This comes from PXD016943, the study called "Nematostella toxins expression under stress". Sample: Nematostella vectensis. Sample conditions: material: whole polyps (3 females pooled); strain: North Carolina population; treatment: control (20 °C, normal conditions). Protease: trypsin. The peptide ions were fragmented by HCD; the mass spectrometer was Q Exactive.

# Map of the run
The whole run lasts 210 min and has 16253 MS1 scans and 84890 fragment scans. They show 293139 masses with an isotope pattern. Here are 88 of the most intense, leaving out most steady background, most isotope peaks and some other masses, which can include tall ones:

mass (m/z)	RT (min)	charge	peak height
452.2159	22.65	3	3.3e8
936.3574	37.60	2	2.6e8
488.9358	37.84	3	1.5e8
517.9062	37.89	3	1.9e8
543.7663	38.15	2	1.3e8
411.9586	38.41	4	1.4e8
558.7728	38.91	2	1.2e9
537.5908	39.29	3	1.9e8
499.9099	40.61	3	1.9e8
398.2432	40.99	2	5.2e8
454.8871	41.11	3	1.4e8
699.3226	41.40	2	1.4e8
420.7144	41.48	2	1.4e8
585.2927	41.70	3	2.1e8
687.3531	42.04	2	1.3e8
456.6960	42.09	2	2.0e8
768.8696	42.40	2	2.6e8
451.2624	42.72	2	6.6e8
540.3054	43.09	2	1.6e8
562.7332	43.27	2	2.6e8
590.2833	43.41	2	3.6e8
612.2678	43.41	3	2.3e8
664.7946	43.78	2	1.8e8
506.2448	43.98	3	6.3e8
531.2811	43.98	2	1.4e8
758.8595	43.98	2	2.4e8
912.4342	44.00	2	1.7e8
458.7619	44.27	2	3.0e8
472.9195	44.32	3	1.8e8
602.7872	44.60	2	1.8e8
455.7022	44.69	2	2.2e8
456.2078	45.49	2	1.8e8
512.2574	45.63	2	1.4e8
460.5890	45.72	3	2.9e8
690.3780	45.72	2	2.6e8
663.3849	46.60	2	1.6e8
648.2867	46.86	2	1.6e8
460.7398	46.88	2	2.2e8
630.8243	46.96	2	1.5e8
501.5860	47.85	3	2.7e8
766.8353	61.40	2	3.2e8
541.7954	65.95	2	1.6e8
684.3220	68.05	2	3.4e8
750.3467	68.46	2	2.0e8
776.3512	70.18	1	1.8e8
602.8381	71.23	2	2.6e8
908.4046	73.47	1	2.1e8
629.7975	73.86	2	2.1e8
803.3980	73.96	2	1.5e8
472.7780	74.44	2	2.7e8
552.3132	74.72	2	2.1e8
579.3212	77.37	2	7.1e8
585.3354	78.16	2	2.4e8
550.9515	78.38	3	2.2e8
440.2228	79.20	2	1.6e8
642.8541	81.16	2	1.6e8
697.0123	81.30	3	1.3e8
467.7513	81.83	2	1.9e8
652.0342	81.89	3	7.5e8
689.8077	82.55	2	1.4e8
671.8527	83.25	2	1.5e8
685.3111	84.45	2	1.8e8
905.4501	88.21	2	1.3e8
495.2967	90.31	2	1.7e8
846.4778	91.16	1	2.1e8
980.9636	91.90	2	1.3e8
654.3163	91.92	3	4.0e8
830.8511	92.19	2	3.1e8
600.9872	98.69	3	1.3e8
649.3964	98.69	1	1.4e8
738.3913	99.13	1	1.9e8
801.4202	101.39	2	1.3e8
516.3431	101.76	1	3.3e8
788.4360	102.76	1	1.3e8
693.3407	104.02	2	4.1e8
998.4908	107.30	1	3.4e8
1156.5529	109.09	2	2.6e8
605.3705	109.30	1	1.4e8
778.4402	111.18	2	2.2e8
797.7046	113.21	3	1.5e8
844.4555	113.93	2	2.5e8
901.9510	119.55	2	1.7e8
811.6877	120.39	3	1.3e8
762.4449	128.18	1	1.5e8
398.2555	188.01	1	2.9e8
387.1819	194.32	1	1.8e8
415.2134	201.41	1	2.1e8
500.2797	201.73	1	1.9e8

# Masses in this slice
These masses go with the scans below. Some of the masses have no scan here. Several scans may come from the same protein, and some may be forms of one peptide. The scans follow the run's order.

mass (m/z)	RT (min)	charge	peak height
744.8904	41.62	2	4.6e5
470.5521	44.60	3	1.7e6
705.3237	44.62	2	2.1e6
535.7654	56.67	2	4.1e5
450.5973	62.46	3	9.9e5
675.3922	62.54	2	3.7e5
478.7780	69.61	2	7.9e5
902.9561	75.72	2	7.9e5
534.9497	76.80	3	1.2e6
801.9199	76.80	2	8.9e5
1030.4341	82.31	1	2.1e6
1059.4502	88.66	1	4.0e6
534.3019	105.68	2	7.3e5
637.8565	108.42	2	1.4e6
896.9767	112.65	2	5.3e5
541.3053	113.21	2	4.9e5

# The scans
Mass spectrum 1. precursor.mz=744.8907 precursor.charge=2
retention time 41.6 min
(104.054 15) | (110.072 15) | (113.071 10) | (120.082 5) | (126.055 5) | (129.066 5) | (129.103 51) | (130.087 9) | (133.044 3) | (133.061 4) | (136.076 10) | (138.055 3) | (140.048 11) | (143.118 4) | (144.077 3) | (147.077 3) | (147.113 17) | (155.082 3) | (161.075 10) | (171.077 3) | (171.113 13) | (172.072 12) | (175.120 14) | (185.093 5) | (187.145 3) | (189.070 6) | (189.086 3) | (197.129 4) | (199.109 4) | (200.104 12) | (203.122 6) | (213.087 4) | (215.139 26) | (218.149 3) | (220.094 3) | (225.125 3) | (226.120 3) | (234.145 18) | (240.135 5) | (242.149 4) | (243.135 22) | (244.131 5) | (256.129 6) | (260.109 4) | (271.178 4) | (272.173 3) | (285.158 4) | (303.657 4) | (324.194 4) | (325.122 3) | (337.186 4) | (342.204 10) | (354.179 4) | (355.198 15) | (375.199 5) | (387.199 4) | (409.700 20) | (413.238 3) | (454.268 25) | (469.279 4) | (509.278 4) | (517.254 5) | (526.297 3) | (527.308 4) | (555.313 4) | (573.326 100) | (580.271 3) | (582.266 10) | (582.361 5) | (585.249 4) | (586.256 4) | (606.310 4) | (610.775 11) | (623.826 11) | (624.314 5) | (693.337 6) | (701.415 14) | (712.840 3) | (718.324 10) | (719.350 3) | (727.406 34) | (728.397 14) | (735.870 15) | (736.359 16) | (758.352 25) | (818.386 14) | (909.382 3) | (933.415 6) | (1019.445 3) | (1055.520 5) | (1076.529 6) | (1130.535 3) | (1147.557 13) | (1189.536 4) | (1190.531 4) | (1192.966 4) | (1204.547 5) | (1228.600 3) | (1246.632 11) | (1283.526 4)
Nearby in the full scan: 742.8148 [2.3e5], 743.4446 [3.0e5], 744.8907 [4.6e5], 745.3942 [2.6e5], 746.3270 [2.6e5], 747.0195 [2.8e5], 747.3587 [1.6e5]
Matched peaks: y1-H2O 129.103, a2 215.139, b7 758.352, b2 243.135, y1 147.113, prec-NH3++ 736.359, prec-H2O++ 735.870, y11 1147.557, y12++ 623.826, y12 1246.632, b3 342.204, y1-NH3 130.087, y10 1076.529, y4 375.199, y2-NH3 244.131, b12-NH3++ 606.310, b3-H2O 324.194, b4 413.238, b2-H2O 225.125, y11-NH3 1130.535, b12 1228.600
Candidate peptides: {"EIVAETDRVTGGNK": "secure"}
From: dynamin GTPase (NEMVEDRAFT_v1g174867, A7SVT4)

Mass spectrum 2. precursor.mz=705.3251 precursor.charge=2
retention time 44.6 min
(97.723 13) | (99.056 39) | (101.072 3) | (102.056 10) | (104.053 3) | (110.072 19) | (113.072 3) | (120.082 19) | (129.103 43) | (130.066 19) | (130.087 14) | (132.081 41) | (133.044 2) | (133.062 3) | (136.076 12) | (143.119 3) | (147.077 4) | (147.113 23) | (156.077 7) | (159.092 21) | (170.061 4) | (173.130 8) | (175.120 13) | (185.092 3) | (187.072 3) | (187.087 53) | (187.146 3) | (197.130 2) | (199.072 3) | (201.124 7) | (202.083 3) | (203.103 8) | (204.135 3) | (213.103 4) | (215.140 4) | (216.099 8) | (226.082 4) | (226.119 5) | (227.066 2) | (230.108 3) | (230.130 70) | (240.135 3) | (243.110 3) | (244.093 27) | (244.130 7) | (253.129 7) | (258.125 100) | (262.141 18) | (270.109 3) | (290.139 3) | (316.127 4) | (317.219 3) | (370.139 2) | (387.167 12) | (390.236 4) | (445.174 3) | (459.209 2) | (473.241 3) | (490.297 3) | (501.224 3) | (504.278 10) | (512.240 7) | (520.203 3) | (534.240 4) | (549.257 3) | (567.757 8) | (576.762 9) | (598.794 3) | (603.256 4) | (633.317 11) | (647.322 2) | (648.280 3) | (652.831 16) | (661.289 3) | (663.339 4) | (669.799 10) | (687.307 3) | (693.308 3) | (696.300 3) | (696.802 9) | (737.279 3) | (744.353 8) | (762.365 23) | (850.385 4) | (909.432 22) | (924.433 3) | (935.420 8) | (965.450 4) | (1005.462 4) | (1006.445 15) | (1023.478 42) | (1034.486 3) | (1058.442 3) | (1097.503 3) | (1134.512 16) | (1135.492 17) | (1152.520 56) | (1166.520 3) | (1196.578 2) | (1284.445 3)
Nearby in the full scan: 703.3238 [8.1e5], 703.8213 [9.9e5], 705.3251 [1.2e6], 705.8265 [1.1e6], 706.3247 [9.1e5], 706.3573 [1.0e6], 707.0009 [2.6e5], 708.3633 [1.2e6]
Matched peaks: b2 258.125, a2 230.130, y9 1152.520, y1-H2O 129.103, y8 1023.478, internal EN 244.093, y6 762.365, y1 147.113, y7 909.432, immonium W 159.092, immonium F 120.082, y2 262.141, y9-NH3 1135.492, y9-H2O 1134.512, y8-NH3 1006.445, y1-NH3 130.087, b3 387.167, y5 633.317, y10++ 669.799, y4 504.278, immonium E 102.056, prec-NH3++ 696.802, y9++ 576.762, y9-H2O++ 567.757, internal EN-CO 216.099, y6-H2O 744.353, y8++ 512.240, y2-H2O 244.130, internal WE 316.127, internal EN-H2O 226.082, y3 390.236, y8-H2O 1005.462, b5 648.280, y10-NH3++ 661.289, internal ENFE 520.203
Candidate peptides: {"AWENFEENKDK": "secure"}
From: Uncharacterized protein (NEMVEDRAFT_v1g248130, A7SYQ0)

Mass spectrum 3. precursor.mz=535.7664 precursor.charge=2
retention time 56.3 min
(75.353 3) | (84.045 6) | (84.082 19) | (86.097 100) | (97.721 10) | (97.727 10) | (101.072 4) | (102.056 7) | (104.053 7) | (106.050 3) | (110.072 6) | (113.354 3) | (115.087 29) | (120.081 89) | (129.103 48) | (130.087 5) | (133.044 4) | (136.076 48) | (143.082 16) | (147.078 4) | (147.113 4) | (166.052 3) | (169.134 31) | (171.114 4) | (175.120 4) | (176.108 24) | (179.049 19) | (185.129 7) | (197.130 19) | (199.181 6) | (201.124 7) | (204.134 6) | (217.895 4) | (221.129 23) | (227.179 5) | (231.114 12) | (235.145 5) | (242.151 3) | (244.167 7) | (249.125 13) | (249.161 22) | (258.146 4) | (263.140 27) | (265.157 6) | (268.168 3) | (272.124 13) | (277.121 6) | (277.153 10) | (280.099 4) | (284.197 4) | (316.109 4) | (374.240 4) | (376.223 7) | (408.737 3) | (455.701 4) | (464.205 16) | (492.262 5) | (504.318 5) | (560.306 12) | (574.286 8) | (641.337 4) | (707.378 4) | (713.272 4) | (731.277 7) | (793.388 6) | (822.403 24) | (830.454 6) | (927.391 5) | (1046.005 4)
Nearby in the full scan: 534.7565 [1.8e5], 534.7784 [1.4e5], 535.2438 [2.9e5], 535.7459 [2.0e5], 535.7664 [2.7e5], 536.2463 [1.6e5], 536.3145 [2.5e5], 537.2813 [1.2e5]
Matched peaks: immonium F 120.081, y1-H2O 129.103, y7 822.403, a2 221.129, immonium K-NH3 84.082, b2 249.125, y5 560.306, b2-H2O 231.114, immonium E 102.056, immonium E-H2O 84.045, y1-NH3 130.087, y2-NH3 258.146, y6 707.378, y3 374.240, y1 147.113, immonium Q 101.072
Candidate peptides: {"FTDFGEVQK": "probable"}
From: dynamin GTPase (NEMVEDRAFT_v1g174867, A7SVT4)

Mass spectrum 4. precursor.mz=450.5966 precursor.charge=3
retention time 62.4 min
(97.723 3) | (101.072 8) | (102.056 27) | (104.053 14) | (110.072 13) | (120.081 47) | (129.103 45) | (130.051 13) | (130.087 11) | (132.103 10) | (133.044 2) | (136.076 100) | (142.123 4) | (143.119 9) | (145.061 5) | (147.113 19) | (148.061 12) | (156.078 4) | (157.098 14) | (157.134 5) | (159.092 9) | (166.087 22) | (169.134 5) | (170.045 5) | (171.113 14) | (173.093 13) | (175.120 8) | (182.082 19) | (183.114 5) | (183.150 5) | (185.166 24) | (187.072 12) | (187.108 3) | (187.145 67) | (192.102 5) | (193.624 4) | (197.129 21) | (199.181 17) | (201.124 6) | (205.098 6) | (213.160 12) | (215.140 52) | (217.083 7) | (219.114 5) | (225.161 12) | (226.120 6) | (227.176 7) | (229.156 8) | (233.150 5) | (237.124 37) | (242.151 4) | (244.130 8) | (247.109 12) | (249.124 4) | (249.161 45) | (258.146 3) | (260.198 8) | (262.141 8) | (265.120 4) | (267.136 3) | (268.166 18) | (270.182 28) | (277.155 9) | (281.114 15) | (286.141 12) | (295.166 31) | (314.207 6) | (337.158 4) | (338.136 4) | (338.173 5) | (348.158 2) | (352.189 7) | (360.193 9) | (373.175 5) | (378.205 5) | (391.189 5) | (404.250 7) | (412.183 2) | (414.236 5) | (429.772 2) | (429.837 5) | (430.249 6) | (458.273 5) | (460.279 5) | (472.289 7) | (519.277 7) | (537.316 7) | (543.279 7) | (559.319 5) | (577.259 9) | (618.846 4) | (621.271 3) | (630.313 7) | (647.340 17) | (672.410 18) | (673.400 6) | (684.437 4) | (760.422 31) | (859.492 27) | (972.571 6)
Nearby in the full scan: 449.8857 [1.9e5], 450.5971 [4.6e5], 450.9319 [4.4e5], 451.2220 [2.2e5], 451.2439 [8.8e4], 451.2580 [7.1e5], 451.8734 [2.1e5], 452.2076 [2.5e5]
Matched peaks: immonium Y 136.076, a2 249.161, y1-H2O 129.103, y6 760.422, immonium E 102.056, y7 859.492, y1 147.113, y5 647.340, y1-NH3 130.087, b3-H2O 360.193, b2 277.155, immonium Q 101.072, y4 519.277, y5-NH3 630.313, y9++ 537.316, y3 404.250, y8 972.571, internal TLV 314.207, y7++ 430.249, internal DKE 373.175, b3 378.205, y3-H2O++ 193.624, y10++ 618.846, y2-H2O 258.146
Candidate peptides: {"LYTLVIQDKEK": "secure"}
From: Large ribosomal subunit protein eL38 (NEMVEDRAFT_v1g226298, A7RKV4)

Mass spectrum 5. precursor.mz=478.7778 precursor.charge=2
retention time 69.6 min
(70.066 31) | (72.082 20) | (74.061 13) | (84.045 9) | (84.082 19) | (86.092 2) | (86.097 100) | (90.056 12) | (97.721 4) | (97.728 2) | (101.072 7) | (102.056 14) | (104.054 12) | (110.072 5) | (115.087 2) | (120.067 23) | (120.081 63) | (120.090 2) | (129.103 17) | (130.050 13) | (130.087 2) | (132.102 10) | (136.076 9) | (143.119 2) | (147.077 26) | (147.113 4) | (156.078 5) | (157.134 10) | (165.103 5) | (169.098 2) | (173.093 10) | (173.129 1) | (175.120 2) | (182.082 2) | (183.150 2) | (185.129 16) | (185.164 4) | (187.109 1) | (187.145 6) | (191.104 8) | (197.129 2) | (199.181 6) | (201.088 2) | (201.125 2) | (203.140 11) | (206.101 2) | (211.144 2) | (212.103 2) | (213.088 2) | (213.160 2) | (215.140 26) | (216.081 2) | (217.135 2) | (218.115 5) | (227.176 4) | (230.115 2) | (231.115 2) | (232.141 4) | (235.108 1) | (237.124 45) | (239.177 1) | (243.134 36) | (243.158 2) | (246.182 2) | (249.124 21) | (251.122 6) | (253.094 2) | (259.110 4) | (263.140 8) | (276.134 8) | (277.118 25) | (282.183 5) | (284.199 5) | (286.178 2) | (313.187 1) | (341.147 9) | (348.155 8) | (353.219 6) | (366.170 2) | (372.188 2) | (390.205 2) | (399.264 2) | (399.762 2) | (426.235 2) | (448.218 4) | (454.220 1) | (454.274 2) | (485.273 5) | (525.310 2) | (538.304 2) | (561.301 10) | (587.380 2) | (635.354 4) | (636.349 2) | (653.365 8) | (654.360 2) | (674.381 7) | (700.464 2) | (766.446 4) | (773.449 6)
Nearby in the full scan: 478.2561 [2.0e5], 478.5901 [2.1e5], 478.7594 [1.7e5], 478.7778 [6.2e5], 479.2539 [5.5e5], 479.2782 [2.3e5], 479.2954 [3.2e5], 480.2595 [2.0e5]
Matched peaks: immonium L/I 86.097, immonium P 70.066, y1 120.067, b2 185.129, y1-H2O 102.056, immonium T 74.061, a2 157.134, y2-H2O 173.093, immonium Q-NH3 84.045, y2 191.104, b7 653.365, immonium Q 101.072, internal APAL 353.219, internal PAL 282.183, b5 485.273, b7-H2O 635.354, b8 766.446, b3 286.178, internal ATQA 372.188, y5-H2O 454.274, y6-H2O 525.310
Candidate peptides: {"IATQAPALAT": "favoured"}
From: ATP synthase subunit (NEMVEDRAFT_v1g186925, A7S8G1), if the peptide is right

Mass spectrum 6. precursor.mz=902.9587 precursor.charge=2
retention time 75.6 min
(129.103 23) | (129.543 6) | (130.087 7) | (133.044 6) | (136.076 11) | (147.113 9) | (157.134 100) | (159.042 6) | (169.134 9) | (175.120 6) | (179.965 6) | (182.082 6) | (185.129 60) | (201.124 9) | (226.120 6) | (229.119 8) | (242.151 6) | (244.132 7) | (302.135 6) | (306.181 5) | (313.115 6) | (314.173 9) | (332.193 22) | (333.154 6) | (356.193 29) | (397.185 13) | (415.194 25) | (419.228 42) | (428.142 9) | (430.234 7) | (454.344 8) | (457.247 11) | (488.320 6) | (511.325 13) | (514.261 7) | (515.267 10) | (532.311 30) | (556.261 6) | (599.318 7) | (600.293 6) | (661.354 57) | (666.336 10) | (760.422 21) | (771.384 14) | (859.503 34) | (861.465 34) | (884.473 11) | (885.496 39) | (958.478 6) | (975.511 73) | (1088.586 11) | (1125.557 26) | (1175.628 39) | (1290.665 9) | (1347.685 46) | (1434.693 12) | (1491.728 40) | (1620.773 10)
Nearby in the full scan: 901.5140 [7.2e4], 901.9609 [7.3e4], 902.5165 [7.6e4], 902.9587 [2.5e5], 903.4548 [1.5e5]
Matched peaks: a2 157.134, y10 975.511, b2 185.129, y7 661.354, y14 1347.685, y5 419.228, y16 1491.728, y12 1175.628, y9 861.465, y6 532.311, y1-H2O 129.103, y4 332.193, y8 760.422, y15 1434.693, y11 1088.586, y17 1620.773, b3 314.173, y1 147.113, y2-NH3 201.124, y13 1290.665, internal VE 229.119, y1-NH3 130.087, y10-NH3 958.478
Candidate peptides: {"AIEGSGDSINTVELSGGAK": "secure"}
From: dynamin GTPase (NEMVEDRAFT_v1g174867, A7SVT4)

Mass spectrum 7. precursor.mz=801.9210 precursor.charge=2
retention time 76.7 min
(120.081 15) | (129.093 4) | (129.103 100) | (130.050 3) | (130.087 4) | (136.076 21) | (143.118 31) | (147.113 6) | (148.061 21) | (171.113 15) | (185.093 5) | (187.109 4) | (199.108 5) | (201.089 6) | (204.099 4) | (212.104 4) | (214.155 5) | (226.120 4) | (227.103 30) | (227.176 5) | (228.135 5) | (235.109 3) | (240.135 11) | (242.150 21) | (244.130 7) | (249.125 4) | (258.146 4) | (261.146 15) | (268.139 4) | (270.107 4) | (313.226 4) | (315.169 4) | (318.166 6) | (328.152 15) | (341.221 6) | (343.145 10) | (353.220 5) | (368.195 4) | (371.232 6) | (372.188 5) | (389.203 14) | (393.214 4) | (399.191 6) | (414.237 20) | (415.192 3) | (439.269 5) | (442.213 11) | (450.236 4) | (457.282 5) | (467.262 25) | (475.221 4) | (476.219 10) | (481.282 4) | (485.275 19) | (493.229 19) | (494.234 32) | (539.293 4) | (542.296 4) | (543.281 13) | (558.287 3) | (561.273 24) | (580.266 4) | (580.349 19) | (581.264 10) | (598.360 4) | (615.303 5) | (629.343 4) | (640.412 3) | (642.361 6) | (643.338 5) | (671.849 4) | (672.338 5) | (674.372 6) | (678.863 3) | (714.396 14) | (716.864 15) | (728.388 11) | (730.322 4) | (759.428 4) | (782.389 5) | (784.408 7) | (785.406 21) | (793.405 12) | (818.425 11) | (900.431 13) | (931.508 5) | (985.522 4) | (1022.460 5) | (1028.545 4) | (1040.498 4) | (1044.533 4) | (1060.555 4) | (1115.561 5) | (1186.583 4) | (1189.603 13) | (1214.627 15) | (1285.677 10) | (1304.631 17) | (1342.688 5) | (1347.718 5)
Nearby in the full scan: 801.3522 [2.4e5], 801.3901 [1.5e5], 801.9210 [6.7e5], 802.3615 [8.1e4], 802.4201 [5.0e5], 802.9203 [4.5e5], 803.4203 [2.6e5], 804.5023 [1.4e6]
Matched peaks: a2 143.118, b7 785.406, internal AGL 242.150, y1 148.061, b4 414.237, y12 1304.631, b2 171.113, y13++ 716.864, y2 261.146, b11 1214.627, y4 389.203, b5 543.281, b8 900.431, y11 1189.603, prec-NH3++ 793.405, b14++ 728.388, y8 818.425, internal SVA-H2O 240.135, b8-NH3++ 442.213, b12 1285.677, internal VAGL 341.221, y3 318.166, b12++ 643.338, internal VAG 228.135, b10 1115.561, y9 931.508, b13 1342.688, b9 1028.545, y10 1060.555, internal SVAG 315.169, internal SVA 258.146, b13++ 671.849, y1-H2O 130.050, b10++ 558.287
Candidate peptides: {"GIKDEELDKSVAGLE": "secure"}
From: Uncharacterized protein (NEMVEDRAFT_v1g248130, A7SYQ0)

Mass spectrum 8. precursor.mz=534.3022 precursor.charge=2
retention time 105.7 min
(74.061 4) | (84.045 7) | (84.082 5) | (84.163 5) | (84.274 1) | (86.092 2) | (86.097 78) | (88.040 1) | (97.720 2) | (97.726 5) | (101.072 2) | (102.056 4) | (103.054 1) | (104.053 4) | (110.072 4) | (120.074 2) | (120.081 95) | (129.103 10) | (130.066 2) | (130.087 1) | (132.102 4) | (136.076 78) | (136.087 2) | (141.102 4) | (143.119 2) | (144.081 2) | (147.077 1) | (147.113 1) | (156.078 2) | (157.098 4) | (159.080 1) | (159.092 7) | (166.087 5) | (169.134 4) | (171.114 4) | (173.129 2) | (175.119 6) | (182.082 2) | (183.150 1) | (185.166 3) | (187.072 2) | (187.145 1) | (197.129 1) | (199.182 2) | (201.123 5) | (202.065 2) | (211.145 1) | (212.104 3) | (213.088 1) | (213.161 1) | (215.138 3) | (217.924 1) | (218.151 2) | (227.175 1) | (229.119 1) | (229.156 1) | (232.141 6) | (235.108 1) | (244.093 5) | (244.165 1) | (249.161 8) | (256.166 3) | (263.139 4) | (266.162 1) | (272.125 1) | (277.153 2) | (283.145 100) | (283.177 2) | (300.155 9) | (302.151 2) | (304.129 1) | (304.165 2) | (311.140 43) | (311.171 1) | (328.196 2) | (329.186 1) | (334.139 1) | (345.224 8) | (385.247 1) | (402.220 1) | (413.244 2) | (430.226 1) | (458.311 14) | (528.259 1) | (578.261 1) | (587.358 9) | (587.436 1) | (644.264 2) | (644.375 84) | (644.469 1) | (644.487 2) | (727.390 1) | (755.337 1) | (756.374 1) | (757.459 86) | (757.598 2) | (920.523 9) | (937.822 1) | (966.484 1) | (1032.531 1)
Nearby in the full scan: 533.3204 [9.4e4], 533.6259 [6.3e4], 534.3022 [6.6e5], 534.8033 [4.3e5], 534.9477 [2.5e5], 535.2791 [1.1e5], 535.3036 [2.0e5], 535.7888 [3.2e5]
Matched peaks: a2 283.145, immonium F 120.081, y7 757.459, y6 644.375, immonium L/I 86.097, immonium Y 136.076, b2 311.140, y4 458.311, internal IGE 300.155, y5 587.358, y8 920.523, internal YI-CO 249.161, y3 345.224, immonium E-H2O 84.045, y2 232.141, y1 175.119, immonium E 102.056, internal IG 171.114, internal IGEI 413.244, internal GE 187.072, y3-NH3 328.196, internal IG-CO 143.119, internal YI 277.153, internal II-CO 199.182, internal II 227.175
Candidate peptides: {"FYIGEIIGR": "secure"}
From: ATP synthase subunit (NEMVEDRAFT_v1g186925, A7S8G1)

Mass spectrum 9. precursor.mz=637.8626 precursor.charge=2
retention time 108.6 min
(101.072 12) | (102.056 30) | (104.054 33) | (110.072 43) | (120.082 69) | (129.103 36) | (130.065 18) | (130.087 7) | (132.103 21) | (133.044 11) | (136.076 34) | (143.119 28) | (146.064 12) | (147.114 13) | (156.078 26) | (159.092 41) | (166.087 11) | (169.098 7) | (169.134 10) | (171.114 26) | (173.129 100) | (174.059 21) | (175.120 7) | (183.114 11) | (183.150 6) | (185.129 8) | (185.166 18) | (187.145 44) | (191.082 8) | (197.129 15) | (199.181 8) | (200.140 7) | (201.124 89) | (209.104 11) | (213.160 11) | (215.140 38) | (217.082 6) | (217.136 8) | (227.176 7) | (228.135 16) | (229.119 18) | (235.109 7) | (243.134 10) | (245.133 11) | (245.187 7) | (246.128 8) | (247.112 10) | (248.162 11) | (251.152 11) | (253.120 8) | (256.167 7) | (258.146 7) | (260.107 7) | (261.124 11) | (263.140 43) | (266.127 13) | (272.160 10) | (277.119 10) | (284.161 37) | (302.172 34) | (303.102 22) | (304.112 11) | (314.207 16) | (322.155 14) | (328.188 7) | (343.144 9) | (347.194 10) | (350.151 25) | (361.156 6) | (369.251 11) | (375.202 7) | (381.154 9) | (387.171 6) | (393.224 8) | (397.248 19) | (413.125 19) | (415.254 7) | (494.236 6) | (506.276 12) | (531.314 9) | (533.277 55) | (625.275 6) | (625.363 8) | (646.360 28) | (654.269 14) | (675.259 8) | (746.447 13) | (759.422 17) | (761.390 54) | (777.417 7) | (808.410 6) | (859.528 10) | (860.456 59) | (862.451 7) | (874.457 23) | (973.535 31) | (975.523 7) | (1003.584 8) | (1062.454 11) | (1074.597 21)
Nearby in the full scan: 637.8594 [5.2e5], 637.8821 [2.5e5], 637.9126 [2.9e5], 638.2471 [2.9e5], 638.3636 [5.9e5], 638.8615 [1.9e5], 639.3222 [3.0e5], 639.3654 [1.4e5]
Matched peaks: a2 173.129, b2 201.124, y8 860.456, y5 533.277, y7 761.390, b3-H2O 284.161, y1-H2O 129.103, b3 302.172, immonium M 104.054, y9 973.535, y6 646.360, y10 1074.597, b4-H2O 397.248, internal TLV 314.207, y1 147.114, b2-H2O 183.114, y2 248.162, b4 415.254, internal LVD 328.188, y1-NH3 130.087, internal PGMT 387.171
Candidate peptides: {"SLTLVDLPGMTK": "secure"}
From: dynamin GTPase (NEMVEDRAFT_v1g174867, A7SVT4)

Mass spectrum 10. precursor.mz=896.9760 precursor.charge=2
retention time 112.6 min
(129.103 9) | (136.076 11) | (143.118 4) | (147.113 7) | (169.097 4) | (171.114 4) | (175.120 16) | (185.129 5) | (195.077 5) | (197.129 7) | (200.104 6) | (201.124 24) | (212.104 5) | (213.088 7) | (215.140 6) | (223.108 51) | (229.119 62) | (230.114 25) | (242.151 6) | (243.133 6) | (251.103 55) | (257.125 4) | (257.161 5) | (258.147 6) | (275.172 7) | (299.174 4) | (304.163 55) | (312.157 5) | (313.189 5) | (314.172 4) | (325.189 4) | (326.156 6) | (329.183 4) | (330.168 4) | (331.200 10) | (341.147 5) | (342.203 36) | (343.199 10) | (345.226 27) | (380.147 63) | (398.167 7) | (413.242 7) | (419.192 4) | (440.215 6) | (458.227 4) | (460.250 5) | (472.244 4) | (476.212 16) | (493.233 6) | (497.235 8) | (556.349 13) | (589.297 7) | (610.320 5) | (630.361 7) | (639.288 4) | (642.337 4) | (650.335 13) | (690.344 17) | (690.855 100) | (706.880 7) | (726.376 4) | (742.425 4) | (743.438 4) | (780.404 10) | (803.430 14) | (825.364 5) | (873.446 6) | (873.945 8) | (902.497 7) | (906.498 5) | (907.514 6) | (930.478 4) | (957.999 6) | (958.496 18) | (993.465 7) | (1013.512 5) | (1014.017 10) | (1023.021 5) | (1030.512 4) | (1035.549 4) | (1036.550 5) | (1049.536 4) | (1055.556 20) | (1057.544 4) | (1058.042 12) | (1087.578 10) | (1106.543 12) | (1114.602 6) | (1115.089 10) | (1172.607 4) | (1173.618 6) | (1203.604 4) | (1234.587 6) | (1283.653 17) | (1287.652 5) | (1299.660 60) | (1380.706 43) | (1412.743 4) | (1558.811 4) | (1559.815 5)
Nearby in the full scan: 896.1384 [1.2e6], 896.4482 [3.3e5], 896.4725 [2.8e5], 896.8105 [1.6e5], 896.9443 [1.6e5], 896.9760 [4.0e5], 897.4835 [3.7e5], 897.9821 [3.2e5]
Matched peaks: y12++ 690.855, b2 229.119, y12 1380.706, b3 342.203, a2 201.124, y9 1055.556, y8 958.496, y11 1283.653, y5 556.349, y1-H2O 129.103, y2 275.172, y1 147.113, b4 413.242, y2-NH3 258.147, internal PPM 326.156, y2-H2O 257.161, internal AIQ 313.189, y11++ 642.337, internal PPMPSE 639.288, y6 742.425, y13++ 726.376, internal ELA 314.172
Candidate peptides: {"VELAPPMPSEWPAIQK": "secure"}
From: ATP synthase subunit (NEMVEDRAFT_v1g186925, A7S8G1)

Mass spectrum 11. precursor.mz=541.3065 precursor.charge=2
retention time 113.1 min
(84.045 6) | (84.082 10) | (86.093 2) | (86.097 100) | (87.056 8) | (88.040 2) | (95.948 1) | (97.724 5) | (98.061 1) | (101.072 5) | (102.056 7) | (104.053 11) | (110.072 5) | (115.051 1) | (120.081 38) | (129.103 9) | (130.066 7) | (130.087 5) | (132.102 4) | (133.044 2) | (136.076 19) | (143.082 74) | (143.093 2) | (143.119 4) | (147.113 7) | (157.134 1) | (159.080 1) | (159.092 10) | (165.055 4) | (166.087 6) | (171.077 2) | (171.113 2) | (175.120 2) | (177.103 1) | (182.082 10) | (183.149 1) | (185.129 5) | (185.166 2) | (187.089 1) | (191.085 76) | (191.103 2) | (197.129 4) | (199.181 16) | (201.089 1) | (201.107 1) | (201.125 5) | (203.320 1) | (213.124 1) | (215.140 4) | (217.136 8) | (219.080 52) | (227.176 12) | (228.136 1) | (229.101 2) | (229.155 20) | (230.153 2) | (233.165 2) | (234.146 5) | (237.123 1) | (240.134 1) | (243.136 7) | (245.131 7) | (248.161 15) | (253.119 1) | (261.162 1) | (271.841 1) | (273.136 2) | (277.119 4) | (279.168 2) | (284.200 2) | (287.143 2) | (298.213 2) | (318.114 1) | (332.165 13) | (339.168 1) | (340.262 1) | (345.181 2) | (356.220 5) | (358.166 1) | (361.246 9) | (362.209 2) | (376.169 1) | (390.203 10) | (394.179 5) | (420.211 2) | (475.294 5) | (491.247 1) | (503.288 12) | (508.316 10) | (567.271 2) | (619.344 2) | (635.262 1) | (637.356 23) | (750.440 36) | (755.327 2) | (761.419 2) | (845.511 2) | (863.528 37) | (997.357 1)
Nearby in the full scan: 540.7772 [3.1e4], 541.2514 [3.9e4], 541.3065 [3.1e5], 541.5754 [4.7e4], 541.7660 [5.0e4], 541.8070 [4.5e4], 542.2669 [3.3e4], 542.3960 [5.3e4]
Matched peaks: immonium L/I 86.097, a2 191.085, b2 219.080, immonium F 120.081, y7 863.528, y6 750.440, y5 637.356, internal LL-CO 199.181, y2 248.161, b3 332.165, internal LL 227.176, internal LLEF 503.288, immonium M 104.053, internal LEF 390.203, immonium K-NH3 84.082, y4 508.316, y3 361.246, y1-H2O 129.103, internal ML-CO 217.136, internal ML 245.131, y1 147.113, immonium E 102.056, internal LE 243.136, immonium E-H2O 84.045, y1-NH3 130.087, internal LLE 356.220, internal EF 277.119, internal IT 215.140, internal IT-H2O 197.129, y2-H2O 230.153, internal FI-CO 233.165, y5-H2O 619.344, y7-H2O 845.511, internal FIT 362.209, internal FI 261.162
Candidate peptides: {"SMLLEFITK": "secure"}
From: dynamin GTPase (NEMVEDRAFT_v1g174867, A7SVT4)

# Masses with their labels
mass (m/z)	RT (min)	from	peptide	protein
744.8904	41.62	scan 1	EIVAETDRVTGGNK	dynamin GTPase (A7SVT4)
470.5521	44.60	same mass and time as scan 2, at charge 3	AWENFEENKDK	Uncharacterized protein (A7SYQ0)
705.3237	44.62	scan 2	AWENFEENKDK	Uncharacterized protein (A7SYQ0)
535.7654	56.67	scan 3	FTDFGEVQK	dynamin GTPase (A7SVT4)
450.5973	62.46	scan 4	LYTLVIQDKEK	Large ribosomal subunit protein eL38 (A7RKV4)
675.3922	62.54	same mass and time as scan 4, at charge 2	LYTLVIQDKEK	Large ribosomal subunit protein eL38 (A7RKV4)
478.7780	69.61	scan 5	IATQAPALAT (uncertain)	ATP synthase subunit (A7S8G1), if the peptide is right
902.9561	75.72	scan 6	AIEGSGDSINTVELSGGAK	dynamin GTPase (A7SVT4)
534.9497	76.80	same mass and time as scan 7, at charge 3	GIKDEELDKSVAGLE	Uncharacterized protein (A7SYQ0)
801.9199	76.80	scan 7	GIKDEELDKSVAGLE	Uncharacterized protein (A7SYQ0)
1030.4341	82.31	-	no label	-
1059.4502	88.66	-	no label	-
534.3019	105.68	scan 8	FYIGEIIGR	ATP synthase subunit (A7S8G1)
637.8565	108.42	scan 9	SLTLVDLPGMTK	dynamin GTPase (A7SVT4)
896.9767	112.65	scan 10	VELAPPMPSEWPAIQK	ATP synthase subunit (A7S8G1)
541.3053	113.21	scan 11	SMLLEFITK	dynamin GTPase (A7SVT4)

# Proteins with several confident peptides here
- Scans 1, 3, 6, 9 and 11: 5 peptides of dynamin GTPase (NEMVEDRAFT_v1g174867, A7SVT4). These scans cover residues 91-113, 131-142, 158-166 and 343-361 of its 498 residues.
- Scans 2 and 7: 2 peptides of Uncharacterized protein (NEMVEDRAFT_v1g248130, A7SYQ0). These scans cover residues 115-125 and 168-182 of its 182 residues.
- Scans 8 and 10: 2 peptides of ATP synthase subunit (NEMVEDRAFT_v1g186925, A7S8G1). These scans cover residues 47-62 and 98-106 of its 114 residues. Scan 5 may belong here too.